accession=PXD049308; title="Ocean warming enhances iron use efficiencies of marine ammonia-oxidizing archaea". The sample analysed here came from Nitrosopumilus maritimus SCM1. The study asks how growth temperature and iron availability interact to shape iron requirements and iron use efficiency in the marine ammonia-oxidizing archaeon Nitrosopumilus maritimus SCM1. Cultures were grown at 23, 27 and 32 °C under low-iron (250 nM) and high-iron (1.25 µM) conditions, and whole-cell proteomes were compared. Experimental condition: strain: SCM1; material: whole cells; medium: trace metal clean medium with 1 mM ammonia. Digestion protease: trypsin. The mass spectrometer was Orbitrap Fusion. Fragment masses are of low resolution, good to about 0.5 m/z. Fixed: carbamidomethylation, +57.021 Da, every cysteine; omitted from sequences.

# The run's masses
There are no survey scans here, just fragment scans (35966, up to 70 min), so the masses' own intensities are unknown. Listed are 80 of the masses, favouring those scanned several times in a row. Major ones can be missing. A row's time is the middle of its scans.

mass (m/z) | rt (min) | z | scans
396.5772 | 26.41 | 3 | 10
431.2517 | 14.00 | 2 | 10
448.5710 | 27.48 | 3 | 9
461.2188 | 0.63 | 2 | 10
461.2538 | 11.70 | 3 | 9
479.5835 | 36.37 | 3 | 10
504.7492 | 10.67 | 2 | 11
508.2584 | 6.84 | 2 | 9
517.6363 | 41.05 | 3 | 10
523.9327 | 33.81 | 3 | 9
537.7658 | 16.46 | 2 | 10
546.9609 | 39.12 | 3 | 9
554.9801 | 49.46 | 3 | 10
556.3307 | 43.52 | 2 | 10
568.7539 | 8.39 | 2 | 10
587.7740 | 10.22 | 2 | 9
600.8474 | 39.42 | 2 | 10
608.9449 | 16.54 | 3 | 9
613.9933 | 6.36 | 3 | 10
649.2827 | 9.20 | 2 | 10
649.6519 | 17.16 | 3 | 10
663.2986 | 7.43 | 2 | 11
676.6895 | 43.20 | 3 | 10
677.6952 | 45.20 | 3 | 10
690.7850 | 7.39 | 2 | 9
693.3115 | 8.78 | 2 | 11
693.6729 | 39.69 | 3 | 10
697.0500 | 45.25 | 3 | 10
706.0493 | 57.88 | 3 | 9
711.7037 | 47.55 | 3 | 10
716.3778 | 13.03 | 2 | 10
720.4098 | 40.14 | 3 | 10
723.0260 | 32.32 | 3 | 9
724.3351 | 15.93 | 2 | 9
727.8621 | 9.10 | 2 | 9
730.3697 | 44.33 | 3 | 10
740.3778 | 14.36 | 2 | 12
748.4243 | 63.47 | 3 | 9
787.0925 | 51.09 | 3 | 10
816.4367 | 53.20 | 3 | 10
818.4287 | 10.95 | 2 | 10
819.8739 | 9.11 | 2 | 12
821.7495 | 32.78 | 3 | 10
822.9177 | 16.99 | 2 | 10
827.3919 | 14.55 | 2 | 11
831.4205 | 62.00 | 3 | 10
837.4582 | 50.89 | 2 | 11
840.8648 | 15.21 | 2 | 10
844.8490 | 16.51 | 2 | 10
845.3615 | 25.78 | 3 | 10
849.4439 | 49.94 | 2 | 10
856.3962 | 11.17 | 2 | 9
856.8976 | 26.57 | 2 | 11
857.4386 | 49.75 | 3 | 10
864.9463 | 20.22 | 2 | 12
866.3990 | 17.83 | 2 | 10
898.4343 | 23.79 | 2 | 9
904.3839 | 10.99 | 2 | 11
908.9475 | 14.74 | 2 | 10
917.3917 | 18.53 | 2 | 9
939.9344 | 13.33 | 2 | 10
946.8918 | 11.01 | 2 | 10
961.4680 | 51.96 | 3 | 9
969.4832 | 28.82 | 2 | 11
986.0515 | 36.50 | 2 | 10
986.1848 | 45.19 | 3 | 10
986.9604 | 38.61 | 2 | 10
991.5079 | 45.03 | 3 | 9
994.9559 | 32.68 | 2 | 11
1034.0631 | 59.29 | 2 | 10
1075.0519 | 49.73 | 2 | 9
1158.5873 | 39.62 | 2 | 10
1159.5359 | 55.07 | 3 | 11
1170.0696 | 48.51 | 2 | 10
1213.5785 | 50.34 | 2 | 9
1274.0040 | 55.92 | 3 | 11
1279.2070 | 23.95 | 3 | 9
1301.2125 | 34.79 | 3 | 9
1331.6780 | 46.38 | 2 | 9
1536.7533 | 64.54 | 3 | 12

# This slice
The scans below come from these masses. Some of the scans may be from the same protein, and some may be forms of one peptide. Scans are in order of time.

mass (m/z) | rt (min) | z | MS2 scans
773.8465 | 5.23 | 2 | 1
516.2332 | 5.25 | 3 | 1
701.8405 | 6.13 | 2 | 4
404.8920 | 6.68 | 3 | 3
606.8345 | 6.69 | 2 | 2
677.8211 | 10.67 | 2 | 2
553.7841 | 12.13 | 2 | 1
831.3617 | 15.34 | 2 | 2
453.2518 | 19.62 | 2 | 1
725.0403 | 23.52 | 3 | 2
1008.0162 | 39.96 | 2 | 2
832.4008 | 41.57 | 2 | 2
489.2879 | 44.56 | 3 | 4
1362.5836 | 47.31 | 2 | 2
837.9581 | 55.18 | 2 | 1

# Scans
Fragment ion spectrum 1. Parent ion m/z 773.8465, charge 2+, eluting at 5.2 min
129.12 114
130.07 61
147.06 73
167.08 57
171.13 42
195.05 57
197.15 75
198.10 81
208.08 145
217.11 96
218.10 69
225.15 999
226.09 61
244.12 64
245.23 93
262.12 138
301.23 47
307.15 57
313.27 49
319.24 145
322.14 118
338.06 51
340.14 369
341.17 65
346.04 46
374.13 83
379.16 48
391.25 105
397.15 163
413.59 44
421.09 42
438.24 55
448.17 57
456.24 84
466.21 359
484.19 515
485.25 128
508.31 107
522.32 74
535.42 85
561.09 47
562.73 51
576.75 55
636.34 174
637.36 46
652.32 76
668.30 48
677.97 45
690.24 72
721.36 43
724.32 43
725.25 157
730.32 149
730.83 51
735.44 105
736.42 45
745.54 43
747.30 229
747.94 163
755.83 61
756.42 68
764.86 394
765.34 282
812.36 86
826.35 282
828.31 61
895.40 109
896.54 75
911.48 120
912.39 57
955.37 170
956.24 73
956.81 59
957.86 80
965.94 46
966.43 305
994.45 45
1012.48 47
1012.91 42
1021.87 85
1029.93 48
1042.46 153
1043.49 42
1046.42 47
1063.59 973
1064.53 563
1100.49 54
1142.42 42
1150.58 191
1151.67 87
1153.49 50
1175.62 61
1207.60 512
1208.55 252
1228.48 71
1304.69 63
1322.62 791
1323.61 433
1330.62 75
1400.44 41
Ion assignments: 147.06 y1 +K; 319.24 y3 +TA; 535.42 y5 +SE; 636.34 y6 +T; 735.44 y7 +V; 895.40 y8 +C; 966.43 y9 +A; 1063.59 y10 +P; 1150.58 y11 +S; 1207.60 y12 +G; 1322.62 y13 +D; 730.32 y14 2+ +H; 225.15 b2 +SH; 340.14 b3 +D; 397.15 b4 +G; 484.19 b5 +S; 652.32 b7 +PA; 812.36 b8 +C; 911.48 b9 +V; 1012.48 b10 +T; 1228.48 b12 +SE; 129.12 y1-H2O; 301.23 y3-H2O; 1046.42 y10-NH3; 1304.69 y13-H2O; 208.08 b2-NH3; 322.14 b3-H2O; 379.16 b4-H2O; 466.21 b5-H2O; 994.45 b10-H2O; 197.15 a2; 456.24 a5; 764.86 p-H2O 2+; 485.25 b5 13C; 637.36 y6 13C; 736.42 y7 13C; 896.54 y8 13C; 912.39 b9 13C; 1064.53 y10 13C; 1151.67 y11 13C; 1208.55 y12 13C; 1323.61 y13 13C
Candidates, best first:
1. SHDGSPACVTSETAK: 99%
From: Proteinase inhibitor I1 Kazal (Nmar_1015, A9A3H9)

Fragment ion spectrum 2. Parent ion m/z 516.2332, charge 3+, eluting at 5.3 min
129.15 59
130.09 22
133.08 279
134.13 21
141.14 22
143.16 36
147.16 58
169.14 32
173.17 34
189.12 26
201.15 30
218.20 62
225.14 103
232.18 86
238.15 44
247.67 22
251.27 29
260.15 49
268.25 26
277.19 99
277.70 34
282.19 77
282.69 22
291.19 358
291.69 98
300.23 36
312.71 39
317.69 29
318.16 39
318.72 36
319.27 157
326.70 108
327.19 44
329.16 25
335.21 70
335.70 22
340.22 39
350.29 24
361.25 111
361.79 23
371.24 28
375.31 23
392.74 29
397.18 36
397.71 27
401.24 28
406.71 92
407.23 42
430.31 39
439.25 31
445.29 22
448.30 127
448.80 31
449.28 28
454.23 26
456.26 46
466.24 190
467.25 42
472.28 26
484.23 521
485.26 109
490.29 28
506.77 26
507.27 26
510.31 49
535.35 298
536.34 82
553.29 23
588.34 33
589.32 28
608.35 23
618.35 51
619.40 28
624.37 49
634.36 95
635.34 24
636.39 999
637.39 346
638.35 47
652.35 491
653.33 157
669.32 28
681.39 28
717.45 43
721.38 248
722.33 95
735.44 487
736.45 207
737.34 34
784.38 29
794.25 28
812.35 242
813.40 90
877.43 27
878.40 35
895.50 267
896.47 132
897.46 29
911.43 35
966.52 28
The same neutral mass as scan 1, at another charge and at about the same time. Recurring here: that scan's b9, y1, y3, y5, y6, y7, y8 and y9.
Ion assignments: 147.16 y1 +K; 218.20 y2 +A; 319.27 y3 +T; 448.30 y4 +E; 535.35 y5 +S; 636.39 y6 +T; 735.44 y7 +V; 895.50 y8 +C; 966.52 y9 +A; 225.14 b2 +SH; 340.22 b3 +D; 397.18 b4 +G; 484.23 b5 +S; 291.19 b6 2+ +P; 652.35 b7 +A; 326.70 b7 2+; 812.35 b8 +C; 406.71 b8 2+; 911.43 b9 +V; 506.77 b10 2+ +T; 430.31 y4-H2O; 618.35 y6-H2O; 721.38 y14-H2O 2+; 466.24 b5-H2O; 634.36 b7-H2O; 467.25 b5-H2O 13C; 485.26 b5 13C; 536.34 y5 13C; 635.34 b7-H2O 13C; 637.39 y6 13C; 653.33 b7 13C; 736.45 y7 13C; 813.40 b8 13C; 896.47 y8 13C
Candidates, best first:
1. SHDGSPACVTSETAK: 99%
From: Proteinase inhibitor I1 Kazal (Nmar_1015, A9A3H9)

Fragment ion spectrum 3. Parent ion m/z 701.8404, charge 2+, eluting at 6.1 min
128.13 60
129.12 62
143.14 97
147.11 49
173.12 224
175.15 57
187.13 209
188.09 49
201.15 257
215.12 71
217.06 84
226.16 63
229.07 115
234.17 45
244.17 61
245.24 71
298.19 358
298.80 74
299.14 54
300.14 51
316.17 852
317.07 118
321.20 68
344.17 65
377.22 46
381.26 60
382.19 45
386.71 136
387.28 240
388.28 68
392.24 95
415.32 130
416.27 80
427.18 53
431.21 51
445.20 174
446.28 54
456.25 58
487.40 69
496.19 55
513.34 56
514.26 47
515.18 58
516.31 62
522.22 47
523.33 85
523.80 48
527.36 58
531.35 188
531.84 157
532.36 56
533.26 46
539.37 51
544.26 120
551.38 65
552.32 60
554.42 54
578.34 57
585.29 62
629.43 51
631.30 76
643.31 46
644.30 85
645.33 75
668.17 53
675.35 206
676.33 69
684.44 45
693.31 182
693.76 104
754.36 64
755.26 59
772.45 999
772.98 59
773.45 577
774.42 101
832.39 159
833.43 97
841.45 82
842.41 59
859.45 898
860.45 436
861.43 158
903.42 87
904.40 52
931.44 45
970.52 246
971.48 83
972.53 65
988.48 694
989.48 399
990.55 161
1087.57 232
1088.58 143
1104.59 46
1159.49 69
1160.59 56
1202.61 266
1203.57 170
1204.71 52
Ion assignments: 147.11 y1 +K; 234.17 y2 +S; 321.20 y3 +S; 392.24 y4 +A; 578.34 y6 +AD; 675.35 y7 +P; 772.45 y8 +P; 386.71 y8 2+; 859.45 y9 +S; 988.48 y10 +E; 1087.57 y11 +V; 1202.61 y12 +D; 201.15 b2 +VT; 316.17 b3 +D; 415.32 b4 +V; 544.26 b5 +E; 631.30 b6 +S; 129.12 y1-H2O; 217.06 y2-NH3; 754.36 y8-H2O; 841.45 y9-H2O; 970.52 y10-H2O; 298.19 b3-H2O; 173.12 a2; 387.28 a4; 516.31 a5; 676.33 y7 13C; 860.45 y9 13C; 989.48 y10 13C; 1088.58 y11 13C; 1203.57 y12 13C
Candidates, best first:
1. VTDVESPPADASSK: 99%
From: Proteinase inhibitor I1 Kazal (Nmar_1015, A9A3H9)

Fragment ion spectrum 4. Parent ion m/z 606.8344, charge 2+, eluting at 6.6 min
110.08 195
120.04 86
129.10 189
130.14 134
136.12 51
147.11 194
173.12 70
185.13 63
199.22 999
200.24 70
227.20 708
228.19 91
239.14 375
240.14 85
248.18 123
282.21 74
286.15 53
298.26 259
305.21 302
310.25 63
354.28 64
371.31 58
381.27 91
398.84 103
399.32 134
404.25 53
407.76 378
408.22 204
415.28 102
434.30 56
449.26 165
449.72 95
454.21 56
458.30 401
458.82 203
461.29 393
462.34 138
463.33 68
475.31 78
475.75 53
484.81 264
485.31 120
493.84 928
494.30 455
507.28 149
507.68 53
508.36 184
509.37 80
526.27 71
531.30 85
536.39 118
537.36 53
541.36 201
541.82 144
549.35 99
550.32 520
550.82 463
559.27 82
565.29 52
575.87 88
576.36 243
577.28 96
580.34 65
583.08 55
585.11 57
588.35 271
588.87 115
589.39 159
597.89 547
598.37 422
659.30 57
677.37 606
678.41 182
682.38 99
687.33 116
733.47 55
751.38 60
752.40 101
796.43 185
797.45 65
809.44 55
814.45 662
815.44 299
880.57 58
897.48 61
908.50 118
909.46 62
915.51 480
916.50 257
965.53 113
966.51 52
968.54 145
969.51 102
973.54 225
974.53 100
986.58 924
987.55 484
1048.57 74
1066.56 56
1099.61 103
Ion assignments: 147.11 y1 +K; 248.18 y2 +T; 305.21 y3 +G; 404.25 y4 +V; 461.29 y5 +G; 576.36 y6 +D; 677.37 y7 +T; 814.45 y8 +H; 407.76 y8 2+; 915.51 y9 +T; 458.30 y9 2+; 986.58 y10 +A; 493.84 y10 2+; 1099.61 y11 +L; 550.32 y11 2+; 227.20 b2 +LL; 298.26 b3 +A; 399.32 b4 +T; 536.39 b5 +H; 752.40 b7 +TD; 809.44 b8 +G; 908.50 b9 +V; 965.53 b10 +G; 1066.56 b11 +T; 129.10 y1-H2O; 559.27 y6-NH3; 659.30 y7-H2O; 796.43 y8-H2O; 897.48 y9-H2O; 968.54 y10-H2O; 381.27 b4-H2O; 1048.57 b11-H2O; 199.22 a2; 371.31 a4; 508.36 a5; 880.57 a9; 597.89 p-H2O 2+; 110.08 imm. H; 462.34 y5 13C; 537.36 b5 13C; 577.28 y6 13C; 678.41 y7 13C; 815.44 y8 13C; 909.46 b9 13C; 916.50 y9 13C; 966.51 b10 13C; 987.55 y10 13C
Candidates, best first:
1. LLATHTDGVGTK: 99%
From: Phosphoribosylformylglycinamidine cyclo-ligase (purM, A9A265)

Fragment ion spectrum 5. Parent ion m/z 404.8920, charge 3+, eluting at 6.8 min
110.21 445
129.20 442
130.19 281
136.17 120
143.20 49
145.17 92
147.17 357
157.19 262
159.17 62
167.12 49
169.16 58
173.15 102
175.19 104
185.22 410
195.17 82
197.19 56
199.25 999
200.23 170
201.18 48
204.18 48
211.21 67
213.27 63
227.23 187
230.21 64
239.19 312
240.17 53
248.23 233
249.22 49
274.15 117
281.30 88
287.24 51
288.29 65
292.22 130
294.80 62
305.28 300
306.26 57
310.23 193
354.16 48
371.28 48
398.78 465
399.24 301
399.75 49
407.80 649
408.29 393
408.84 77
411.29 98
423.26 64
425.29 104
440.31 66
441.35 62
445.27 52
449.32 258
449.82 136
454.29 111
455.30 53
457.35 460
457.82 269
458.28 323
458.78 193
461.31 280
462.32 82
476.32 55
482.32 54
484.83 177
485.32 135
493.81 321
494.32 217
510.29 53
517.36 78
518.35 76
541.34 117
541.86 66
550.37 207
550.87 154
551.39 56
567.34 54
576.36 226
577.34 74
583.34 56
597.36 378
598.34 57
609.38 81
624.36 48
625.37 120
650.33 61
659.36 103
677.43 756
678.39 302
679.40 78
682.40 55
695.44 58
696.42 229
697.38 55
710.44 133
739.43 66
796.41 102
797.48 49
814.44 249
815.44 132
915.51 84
The same neutral mass as scan 4, in a different charge state and at about the same time. Recurring here: that scan's y5, y6, y7, y8, y8 2+, y9, y10 2+ and y11 2+.
Ion assignments: 147.17 y1 +K; 248.23 y2 +T; 305.28 y3 +G; 461.31 y5 +GV; 576.36 y6 +D; 677.43 y7 +T; 814.44 y8 +H; 407.80 y8 2+; 915.51 y9 +T; 493.81 y10 2+ +A; 550.37 y11 2+ +L; 227.23 b2 +LL; 129.20 y1-H2O; 230.21 y2-H2O; 287.24 y3-H2O; 659.36 y7-H2O; 796.41 y8-H2O; 449.32 y9-H2O 2+; 484.83 y10-H2O 2+; 541.34 y11-H2O 2+; 310.23 b6-H2O 2+; 199.25 a2; 110.21 imm. H; 462.32 y5 13C; 577.34 y6 13C; 678.39 y7 13C; 797.48 y8-H2O 13C; 815.44 y8 13C
Candidates, best first:
1. LLATHTDGVGTK: 99%
From: Phosphoribosylformylglycinamidine cyclo-ligase (purM, A9A265)

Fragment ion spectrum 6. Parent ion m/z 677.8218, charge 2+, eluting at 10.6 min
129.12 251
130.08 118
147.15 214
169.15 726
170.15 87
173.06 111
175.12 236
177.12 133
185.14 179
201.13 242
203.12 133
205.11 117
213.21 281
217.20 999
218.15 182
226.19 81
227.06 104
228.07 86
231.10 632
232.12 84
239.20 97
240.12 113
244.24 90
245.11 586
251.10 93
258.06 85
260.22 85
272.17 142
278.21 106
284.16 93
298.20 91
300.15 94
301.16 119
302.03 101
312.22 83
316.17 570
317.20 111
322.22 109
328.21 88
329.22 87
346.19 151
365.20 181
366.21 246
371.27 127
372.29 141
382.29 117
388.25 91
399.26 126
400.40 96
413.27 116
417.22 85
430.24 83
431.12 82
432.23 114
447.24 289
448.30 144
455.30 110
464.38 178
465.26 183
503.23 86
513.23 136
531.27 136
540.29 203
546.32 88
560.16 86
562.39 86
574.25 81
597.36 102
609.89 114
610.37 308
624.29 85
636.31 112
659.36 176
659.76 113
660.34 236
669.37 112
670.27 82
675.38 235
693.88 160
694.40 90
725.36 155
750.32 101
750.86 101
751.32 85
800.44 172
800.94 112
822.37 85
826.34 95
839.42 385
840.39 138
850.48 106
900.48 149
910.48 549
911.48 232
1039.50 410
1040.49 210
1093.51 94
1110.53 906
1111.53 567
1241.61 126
Ion assignments: 147.15 y1 +K; 218.15 y2 +A; 346.19 y3 +Q; 447.24 y4 +T; 610.37 y5 +Y; 725.36 y6 +D; 839.42 y7 +N; 910.48 y8 +A; 1039.50 y9 +E; 1110.53 y10 +A; 1241.61 y11 +M; 245.11 b2 +LM; 316.17 b3 +A; 129.12 y1-H2O; 201.13 y2-NH3; 328.21 y3-H2O; 430.24 y4-NH3; 822.37 y7-NH3; 1093.51 y10-NH3; 227.06 b2-H2O; 298.20 b3-H2O; 217.20 a2; 417.22 a4; 840.39 y7 13C; 911.48 y8 13C; 1040.49 y9 13C; 1111.53 y10 13C
Candidates, best first:
1. LMAEANDYTQAK: 99%
From: SMC domain protein (Nmar_0651, A9A3B8)

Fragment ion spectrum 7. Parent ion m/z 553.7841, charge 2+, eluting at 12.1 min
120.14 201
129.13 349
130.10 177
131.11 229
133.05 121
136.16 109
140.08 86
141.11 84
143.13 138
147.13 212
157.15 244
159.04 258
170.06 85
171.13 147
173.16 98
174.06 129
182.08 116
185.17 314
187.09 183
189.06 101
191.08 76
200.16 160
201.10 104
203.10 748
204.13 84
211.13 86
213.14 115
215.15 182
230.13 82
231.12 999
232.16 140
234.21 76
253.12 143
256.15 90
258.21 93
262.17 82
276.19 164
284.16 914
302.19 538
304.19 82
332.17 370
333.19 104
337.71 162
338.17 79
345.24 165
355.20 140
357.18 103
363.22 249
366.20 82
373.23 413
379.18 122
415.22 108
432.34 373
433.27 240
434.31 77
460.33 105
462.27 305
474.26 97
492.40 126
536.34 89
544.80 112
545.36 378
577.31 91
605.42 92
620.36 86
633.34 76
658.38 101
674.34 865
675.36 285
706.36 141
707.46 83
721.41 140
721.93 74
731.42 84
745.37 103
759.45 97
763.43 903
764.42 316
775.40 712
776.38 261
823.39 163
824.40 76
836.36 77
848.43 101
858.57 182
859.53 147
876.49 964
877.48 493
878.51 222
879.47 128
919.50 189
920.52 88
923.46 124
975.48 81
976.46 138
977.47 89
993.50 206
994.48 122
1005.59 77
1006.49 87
Ion assignments: 147.13 y1 +K; 276.19 y2 +E; 363.22 y3 +S; 492.40 y4 +E; 605.42 y5 +L; 706.36 y6 +T; 763.43 y7 +G; 876.49 y8 +I; 1005.59 y9 +E; 231.12 b2 +TE; 129.13 y1-H2O; 258.21 y2-H2O; 213.14 b2-H2O; 203.10 a2; 373.23 a4 or y7-H2O 2+; 474.26 y4-H2O or a5; 544.80 p-H2O 2+; 707.46 y6 13C; 764.42 y7 13C; 877.48 y8 13C
Candidates, best first:
1. TEIGTLESEK: 99%
From: SMC domain protein (Nmar_0651, A9A3B8)

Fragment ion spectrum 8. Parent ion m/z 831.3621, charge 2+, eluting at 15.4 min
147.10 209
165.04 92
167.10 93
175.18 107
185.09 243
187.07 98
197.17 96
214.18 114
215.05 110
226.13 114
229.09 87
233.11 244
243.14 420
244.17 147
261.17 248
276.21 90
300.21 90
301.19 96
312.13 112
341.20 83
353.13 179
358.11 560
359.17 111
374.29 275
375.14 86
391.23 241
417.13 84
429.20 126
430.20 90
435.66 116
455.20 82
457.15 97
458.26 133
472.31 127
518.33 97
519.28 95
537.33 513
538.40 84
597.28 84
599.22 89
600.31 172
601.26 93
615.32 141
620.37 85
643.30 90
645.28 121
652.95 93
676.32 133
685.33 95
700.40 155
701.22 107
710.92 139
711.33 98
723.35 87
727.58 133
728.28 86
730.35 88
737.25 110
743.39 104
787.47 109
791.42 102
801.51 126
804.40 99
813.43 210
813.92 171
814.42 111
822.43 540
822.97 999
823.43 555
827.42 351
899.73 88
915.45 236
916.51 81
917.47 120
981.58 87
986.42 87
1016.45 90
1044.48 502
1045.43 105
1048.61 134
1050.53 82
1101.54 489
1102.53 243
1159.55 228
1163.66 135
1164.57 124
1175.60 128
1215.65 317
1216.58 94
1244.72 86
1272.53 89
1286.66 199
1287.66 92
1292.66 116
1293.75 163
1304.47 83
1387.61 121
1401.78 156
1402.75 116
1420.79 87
Ion assignments: 147.10 y1 +K; 374.29 y3 +LN; 537.33 y4 +Y; 700.40 y5 +Y; 801.51 y6 +T; 915.45 y7 +N; 458.26 y7 2+; 1044.48 y8 +E; 1101.54 y9 +G; 1215.65 y10 +N; 1286.66 y11 +A; 358.11 b3-H2O; 429.20 b4-H2O; 600.31 b6-H2O; 233.11 a2; 243.14 b2-H2O or y2-H2O; 261.17 y2 or b2; 822.43 p-H2O 2+; 359.17 b3-H2O 13C; 375.14 y3 13C; 538.40 y4 13C; 916.51 y7 13C; 1045.43 y8 13C; 1102.53 y9 13C; 1216.58 y10 13C; 1287.66 y11 13C
Candidates, best first:
1. EMDANGENTYYLNK: 99%
From: SMC domain protein (Nmar_0651, A9A3B8)

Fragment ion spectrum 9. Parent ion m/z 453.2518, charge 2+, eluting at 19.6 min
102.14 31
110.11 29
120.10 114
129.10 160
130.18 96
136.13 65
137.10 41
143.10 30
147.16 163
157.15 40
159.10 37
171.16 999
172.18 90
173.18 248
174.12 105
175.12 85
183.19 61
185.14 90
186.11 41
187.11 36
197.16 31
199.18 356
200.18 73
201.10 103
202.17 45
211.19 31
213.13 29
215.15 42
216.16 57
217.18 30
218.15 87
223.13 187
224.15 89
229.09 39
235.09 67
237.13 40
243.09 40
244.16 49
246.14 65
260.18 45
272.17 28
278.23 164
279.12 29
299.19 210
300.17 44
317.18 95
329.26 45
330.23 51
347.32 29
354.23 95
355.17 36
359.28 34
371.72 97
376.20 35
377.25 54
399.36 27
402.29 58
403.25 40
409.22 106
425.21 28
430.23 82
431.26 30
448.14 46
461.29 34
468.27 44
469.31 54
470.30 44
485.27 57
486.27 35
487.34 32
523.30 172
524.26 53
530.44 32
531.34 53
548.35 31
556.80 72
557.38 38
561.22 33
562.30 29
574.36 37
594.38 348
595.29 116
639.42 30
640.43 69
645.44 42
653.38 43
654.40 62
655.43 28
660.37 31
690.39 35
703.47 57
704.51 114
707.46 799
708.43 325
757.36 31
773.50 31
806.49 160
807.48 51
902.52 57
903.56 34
Ion assignments: 147.16 y1 +K; 278.23 y2 +M; 409.22 y3 +M; 523.30 y4 +N; 594.38 y5 +A; 707.46 y6 +I; 354.23 y6 2+; 806.49 y7 +V; 199.18 b2 +VV; 129.10 y1-H2O; 260.18 y2-H2O; 690.39 y6-NH3; 171.16 a2; 524.26 y4 13C; 595.29 y5 13C; 708.43 y6 13C; 807.48 y7 13C
Candidates, best first:
1. VVIANMMK: 99%
From: Phosphoribosylformylglycinamidine cyclo-ligase (purM, A9A265)

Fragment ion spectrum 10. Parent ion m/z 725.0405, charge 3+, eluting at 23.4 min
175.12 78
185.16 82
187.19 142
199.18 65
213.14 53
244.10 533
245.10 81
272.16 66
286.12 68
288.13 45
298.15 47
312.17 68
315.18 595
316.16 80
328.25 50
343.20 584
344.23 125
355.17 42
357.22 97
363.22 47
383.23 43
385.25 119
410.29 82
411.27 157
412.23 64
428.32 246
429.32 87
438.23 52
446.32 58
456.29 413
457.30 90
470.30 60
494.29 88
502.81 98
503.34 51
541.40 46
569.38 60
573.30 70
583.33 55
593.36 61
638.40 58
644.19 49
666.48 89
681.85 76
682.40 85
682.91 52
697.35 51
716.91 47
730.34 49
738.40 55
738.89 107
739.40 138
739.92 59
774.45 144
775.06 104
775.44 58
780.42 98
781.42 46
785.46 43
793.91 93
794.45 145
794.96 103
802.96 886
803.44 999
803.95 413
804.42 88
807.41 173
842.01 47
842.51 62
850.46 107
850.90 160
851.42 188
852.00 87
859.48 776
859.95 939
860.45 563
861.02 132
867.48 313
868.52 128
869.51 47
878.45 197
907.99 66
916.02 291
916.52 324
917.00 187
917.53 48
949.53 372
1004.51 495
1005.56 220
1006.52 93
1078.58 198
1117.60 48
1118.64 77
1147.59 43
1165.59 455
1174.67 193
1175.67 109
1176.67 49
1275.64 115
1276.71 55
Ion assignments: 175.12 y1 +R; 446.32 y4 +SLA; 666.48 y6 +GY; 780.42 y7 +N; 867.48 y8 +S; 1004.51 y9 +H; 502.81 y9 2+; 1117.60 y10 +I; 1174.67 y11 +G; 1275.64 y12 +T; 638.40 y12 2+; 681.85 y13 2+ +S; 738.89 y14 2+ +N; 802.96 y16 2+ +GA; 859.48 y17 2+ +I; 916.02 y18 2+ +I; 244.10 b3 +AGD; 343.20 b4 +V; 456.29 b5 +I; 569.38 b6 +I; 907.99 b19 2+; 793.91 y16-H2O 2+; 438.23 b5-H2O; 315.18 a4; 541.40 a6; 428.32 y4-H2O or a5; 850.46 y8-NH3 or y17-H2O 2+; 457.30 b5 13C; 781.42 y7 13C; 868.52 y8 13C; 1005.56 y9 13C; 1175.67 y11 13C; 1276.71 y12 13C
Candidates, best first:
1. AGDVIIGANSTGIHSNGYSLAR: 99%
From: Phosphoribosylformylglycinamidine cyclo-ligase (purM, A9A265)

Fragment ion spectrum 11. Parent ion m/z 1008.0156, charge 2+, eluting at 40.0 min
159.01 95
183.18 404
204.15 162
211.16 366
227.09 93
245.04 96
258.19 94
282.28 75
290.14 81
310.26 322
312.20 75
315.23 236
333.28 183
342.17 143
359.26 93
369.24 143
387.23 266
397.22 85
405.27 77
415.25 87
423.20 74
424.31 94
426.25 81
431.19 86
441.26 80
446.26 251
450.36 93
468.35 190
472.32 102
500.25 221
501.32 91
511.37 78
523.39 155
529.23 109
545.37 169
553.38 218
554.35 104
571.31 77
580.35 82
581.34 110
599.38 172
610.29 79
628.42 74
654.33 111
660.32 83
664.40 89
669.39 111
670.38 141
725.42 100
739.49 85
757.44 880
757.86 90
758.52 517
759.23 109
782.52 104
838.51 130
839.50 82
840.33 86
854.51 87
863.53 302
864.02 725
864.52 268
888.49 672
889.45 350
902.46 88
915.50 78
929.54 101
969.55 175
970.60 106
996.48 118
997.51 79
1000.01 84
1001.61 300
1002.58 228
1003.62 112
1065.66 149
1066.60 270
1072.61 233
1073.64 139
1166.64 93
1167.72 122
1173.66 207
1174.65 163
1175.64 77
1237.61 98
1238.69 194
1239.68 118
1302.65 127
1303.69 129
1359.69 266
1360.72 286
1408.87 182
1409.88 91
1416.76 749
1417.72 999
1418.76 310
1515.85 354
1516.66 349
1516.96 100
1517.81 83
Ion assignments: 204.15 y2 +GK; 333.28 y3 +E; 446.26 y4 +I; 545.37 y5 +V; 660.32 y6 +D; 757.44 y7 +P; 888.49 y8 +M; 1001.61 y9 +I; 1072.61 y10 +A; 1173.66 y11 +T; 1302.65 y12 +E; 1359.69 y13 +G; 1416.76 y14 +G; 1515.85 y15 +V; 863.53 y17 2+ +PI; 159.01 b2 +SA; 290.14 b3 +M; 387.23 b4 +P; 500.25 b5 +I; 599.38 b6 +V; 315.23 y3-H2O; 369.24 b4-H2O; 581.34 b6-H2O; 996.48 b11-H2O; 359.26 a4; 472.32 a5; 571.31 a6; 628.42 a7; 915.50 a10; 501.32 b5 13C; 889.45 y8 13C; 1002.58 y9 13C; 1073.64 y10 13C; 1174.65 y11 13C; 1303.69 y12 13C; 1516.66 y15 13C
Candidates, best first:
1. SAMPIVGGETAIMPDVIEGK: 99%
From: Phosphoribosylformylglycinamidine cyclo-ligase (purM, A9A265)

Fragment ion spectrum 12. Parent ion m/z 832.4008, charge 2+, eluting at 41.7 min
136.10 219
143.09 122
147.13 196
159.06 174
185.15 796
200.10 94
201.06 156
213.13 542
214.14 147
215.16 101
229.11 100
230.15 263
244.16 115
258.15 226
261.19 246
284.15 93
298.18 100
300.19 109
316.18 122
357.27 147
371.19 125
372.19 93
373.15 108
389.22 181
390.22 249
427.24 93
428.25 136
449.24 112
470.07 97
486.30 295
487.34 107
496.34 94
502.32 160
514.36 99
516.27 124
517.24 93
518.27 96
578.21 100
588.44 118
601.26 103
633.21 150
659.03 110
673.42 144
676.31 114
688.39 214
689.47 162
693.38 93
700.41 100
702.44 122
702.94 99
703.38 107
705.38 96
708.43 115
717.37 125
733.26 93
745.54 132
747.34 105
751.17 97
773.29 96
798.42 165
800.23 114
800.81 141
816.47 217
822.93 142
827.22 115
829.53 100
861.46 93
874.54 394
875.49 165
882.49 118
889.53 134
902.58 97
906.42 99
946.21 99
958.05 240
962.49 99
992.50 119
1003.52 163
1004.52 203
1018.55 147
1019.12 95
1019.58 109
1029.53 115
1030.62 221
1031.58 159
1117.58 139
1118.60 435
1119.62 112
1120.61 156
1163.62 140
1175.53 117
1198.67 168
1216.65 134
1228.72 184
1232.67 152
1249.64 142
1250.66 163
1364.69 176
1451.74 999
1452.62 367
Ion assignments: 147.13 y1 +K; 389.22 y3 +LE; 502.32 y4 +I; 688.39 y6 +GE; 874.54 y7 +W; 1003.52 y8 +E; 1118.60 y9 +D; 1249.64 y10 +M; 1364.69 y11 +D; 1451.74 y12 +S; 213.13 b2 +IV; 300.19 b3 +S; 258.15 y2-H2O; 185.15 a2; 518.27 a5; 159.06 imm. W; 875.49 y7 13C; 1119.62 y9 13C; 1452.62 y12 13C
Candidates, best first:
1. IVSDMDEWGEILEK: 99%
From: SMC domain protein (Nmar_0651, A9A3B8)

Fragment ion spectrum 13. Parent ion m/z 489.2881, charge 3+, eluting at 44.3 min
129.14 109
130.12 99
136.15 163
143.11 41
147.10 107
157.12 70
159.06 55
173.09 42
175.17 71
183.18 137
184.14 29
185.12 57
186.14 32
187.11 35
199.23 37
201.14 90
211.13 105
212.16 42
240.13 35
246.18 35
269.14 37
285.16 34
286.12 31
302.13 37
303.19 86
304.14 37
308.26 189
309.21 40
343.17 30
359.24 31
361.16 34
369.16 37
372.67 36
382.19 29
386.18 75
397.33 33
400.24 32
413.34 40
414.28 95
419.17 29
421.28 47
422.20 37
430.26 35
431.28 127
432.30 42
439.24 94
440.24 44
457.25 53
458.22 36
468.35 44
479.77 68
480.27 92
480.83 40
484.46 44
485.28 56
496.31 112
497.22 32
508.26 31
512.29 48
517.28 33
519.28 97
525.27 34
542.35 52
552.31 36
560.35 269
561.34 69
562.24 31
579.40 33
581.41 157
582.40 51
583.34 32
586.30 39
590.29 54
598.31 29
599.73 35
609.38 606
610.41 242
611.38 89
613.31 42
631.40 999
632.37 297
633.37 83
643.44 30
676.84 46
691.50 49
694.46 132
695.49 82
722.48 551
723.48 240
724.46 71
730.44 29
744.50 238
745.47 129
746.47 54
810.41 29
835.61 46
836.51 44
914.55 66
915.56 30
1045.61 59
Ion assignments: 147.10 y1 +K; 246.18 y2 +V; 303.19 y3 +G; 431.28 y4 +Q; 560.35 y5 +E; 631.40 y6 +A; 744.50 y7 +I; 914.55 y9 +GL; 1045.61 y10 +M; 211.13 b2 +IP; 308.26 b3 +P; 421.28 b4 +I; 552.31 b5 +M; 609.38 b6 +G; 722.48 b7 +L; 835.61 b8 +I; 129.14 y1-H2O; 413.34 y4-H2O; 414.28 y4-NH3; 542.35 y5-H2O; 183.18 a2; 581.41 a6; 432.30 y4 13C; 561.34 y5 13C; 610.41 b6 13C; 632.37 y6 13C; 723.48 b7 13C; 745.47 y7 13C; 915.56 y9 13C
Candidates, best first:
1. IPPIMGLIAEQGVK: 99%
From: Phosphoribosylformylglycinamidine cyclo-ligase (purM, A9A265)

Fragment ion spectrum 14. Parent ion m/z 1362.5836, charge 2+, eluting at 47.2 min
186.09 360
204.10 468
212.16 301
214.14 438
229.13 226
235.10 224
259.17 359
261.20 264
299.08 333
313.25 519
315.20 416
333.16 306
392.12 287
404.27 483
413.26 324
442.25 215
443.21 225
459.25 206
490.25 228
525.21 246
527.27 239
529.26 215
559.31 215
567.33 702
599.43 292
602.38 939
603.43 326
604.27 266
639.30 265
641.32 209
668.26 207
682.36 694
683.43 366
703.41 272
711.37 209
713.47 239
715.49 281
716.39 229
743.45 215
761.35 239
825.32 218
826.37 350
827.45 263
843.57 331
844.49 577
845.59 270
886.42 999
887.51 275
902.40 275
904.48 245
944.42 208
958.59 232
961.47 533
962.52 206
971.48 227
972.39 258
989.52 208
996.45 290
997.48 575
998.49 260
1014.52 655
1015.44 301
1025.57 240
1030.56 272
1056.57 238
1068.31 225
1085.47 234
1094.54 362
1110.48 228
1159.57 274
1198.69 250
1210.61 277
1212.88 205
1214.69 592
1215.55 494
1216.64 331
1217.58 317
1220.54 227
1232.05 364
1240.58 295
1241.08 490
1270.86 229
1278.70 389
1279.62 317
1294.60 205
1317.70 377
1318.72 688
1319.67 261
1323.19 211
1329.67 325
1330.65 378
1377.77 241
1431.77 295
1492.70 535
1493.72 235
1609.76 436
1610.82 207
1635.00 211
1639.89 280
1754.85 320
Ion assignments: 204.10 y2 +GK; 333.16 y3 +E; 404.27 y4 +A; 567.33 y5 +Y; 682.36 y6 +D; 886.42 y8 +GF; 1014.52 y9 +Q; 1214.69 y11 +SI; 1329.67 y12 +D; 1492.70 y13 +Y; 1639.89 y14 +F; 1240.58 y21 2+; 971.48 b8; 1085.47 b9 +N; 186.09 y2-H2O; 996.45 y9-H2O; 1110.48 y10-NH3; 525.21 b5-H2O; 639.30 b6-H2O; 825.32 b7-H2O; 826.37 b7-NH3; 683.43 y6 13C; 887.51 y8 13C; 1015.44 y9 13C; 1215.55 y11 13C; 1493.72 y13 13C
Candidates, best first:
1. EDPNSNWQNFYDSIQGFDYAEGK: 99%
From: Proteinase inhibitor I1 Kazal (Nmar_1015, A9A3H9)

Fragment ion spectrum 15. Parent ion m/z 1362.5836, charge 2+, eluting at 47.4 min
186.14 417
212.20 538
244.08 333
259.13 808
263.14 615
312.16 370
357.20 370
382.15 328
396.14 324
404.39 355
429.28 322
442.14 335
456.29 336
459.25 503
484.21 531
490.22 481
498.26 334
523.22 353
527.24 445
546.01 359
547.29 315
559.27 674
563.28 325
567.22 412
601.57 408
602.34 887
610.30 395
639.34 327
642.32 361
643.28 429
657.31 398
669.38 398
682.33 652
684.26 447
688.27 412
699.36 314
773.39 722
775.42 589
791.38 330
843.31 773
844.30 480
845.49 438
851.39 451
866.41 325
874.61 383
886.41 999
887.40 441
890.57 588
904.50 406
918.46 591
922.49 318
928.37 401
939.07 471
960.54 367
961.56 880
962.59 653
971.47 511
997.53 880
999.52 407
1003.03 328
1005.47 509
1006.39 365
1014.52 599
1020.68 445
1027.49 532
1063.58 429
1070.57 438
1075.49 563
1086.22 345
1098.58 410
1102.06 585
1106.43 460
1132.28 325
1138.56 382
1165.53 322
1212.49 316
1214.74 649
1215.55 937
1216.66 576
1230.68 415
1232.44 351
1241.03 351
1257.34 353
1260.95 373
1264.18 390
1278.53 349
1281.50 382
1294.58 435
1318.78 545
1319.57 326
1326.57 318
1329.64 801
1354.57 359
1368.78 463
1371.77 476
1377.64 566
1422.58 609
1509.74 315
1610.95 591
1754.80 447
Same precursor as scan 14 and at about the same time. Shared peaks include scan 14's b8, y4, y5, y6, y8, y9, y11 and y12.
Ion assignments: 404.39 y4; 567.22 y5 +Y; 682.33 y6 +D; 886.41 y8 +GF; 1014.52 y9 +Q; 1214.74 y11 +SI; 1329.64 y12 +D; 456.29 b4; 657.31 b6 +SN; 843.31 b7 +W; 971.47 b8 +Q; 1232.44 b10 +NF; 186.14 y2-H2O; 1215.55 b10-NH3; 844.30 b7 13C; 887.40 y8 13C; 1216.66 b10-NH3 13C
Candidates, best first:
1. EDPNSNWQNFYDSIQGFDYAEGK: 99%
From: Proteinase inhibitor I1 Kazal (Nmar_1015, A9A3H9)

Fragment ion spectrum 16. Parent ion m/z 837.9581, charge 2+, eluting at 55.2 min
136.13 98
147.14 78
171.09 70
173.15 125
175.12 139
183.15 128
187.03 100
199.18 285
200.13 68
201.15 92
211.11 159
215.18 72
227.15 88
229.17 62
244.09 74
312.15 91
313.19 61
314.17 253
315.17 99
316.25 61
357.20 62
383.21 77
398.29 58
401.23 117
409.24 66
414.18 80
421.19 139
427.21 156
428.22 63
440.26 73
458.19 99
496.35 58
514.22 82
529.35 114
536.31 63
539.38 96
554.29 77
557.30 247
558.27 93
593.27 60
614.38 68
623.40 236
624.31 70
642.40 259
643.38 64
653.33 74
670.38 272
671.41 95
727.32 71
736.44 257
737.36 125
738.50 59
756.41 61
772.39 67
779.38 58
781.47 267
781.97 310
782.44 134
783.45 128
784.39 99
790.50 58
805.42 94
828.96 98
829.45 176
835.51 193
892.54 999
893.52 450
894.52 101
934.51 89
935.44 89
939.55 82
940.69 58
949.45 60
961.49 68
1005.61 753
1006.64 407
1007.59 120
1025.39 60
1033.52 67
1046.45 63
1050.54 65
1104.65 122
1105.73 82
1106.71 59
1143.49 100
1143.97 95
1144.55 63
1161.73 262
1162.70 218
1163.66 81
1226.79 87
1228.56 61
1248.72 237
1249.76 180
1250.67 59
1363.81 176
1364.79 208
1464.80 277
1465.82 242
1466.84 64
Ion assignments: 175.12 y1 +R; 421.19 y3 +FV; 536.31 y4 +D; 623.40 y5 +S; 736.44 y6 +L; 835.51 y7 +V; 892.54 y8 +G; 1005.61 y9 +I; 1104.65 y10 +V; 1161.73 y11 +G; 1248.72 y12 +S; 1363.81 y13 +D; 1464.80 y14 +T; 781.47 y15 2+ +P; 211.11 b2 +LP; 312.15 b3 +T; 427.21 b4 +D; 514.22 b5 +S; 670.38 b7 +GV; 939.55 b10 +IGV; 409.24 b4-H2O; 496.35 b5-H2O; 554.29 b6-NH3; 653.33 b7-NH3; 183.15 a2; 642.40 a7; 828.96 p-H2O 2+; 428.22 b4 13C; 624.31 y5 13C; 671.41 b7 13C; 737.36 y6 13C; 893.52 y8 13C; 940.69 b10 13C; 1006.64 y9 13C; 1105.73 y10 13C; 1162.70 y11 13C; 1249.76 y12 13C; 1465.82 y14 13C
Candidates, best first:
1. LPTDSGVIGVLSDFVR: 99%
From: SMC domain protein (Nmar_0651, A9A3B8)

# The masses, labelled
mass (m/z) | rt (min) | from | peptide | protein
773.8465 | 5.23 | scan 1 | SHDGSPACVTSETAK | Proteinase inhibitor I1 Kazal (A9A3H9)
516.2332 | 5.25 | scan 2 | SHDGSPACVTSETAK | Proteinase inhibitor I1 Kazal (A9A3H9)
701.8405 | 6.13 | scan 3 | VTDVESPPADASSK | Proteinase inhibitor I1 Kazal (A9A3H9)
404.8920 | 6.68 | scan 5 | LLATHTDGVGTK | purM
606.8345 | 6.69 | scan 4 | LLATHTDGVGTK | purM
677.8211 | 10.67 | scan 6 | LMAEANDYTQAK | SMC domain protein (A9A3B8)
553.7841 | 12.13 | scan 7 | TEIGTLESEK | SMC domain protein (A9A3B8)
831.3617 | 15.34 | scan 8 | EMDANGENTYYLNK | SMC domain protein (A9A3B8)
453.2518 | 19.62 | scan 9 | VVIANMMK | purM
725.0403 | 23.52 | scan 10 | AGDVIIGANSTGIHSNGYSLAR | purM
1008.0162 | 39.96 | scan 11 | SAMPIVGGETAIMPDVIEGK | purM
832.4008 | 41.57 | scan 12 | IVSDMDEWGEILEK | SMC domain protein (A9A3B8)
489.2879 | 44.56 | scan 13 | IPPIMGLIAEQGVK | purM
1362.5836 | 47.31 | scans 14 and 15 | EDPNSNWQNFYDSIQGFDYAEGK | Proteinase inhibitor I1 Kazal (A9A3H9)
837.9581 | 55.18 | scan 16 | LPTDSGVIGVLSDFVR | SMC domain protein (A9A3B8)

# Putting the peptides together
- Scans 1, 2, 3, 14 and 15: 3 peptides of Proteinase inhibitor I1 Kazal (Nmar_1015, A9A3H9). These scans cover residues 144-166, 174-187 and 274-288 of its 343 residues.
- Scans 4, 5, 9, 10, 11 and 13: 5 peptides of Phosphoribosylformylglycinamidine cyclo-ligase (purM, A9A265). These scans cover residues 56-75, 130-149, 176-197 and 270-283 of its 340 residues.
- Scans 6, 7, 8, 12 and 16: 5 peptides of SMC domain protein (Nmar_0651, A9A3B8). These scans cover residues 105-118, 269-278, 281-292, 477-490 and 594-609 of its 1174 residues.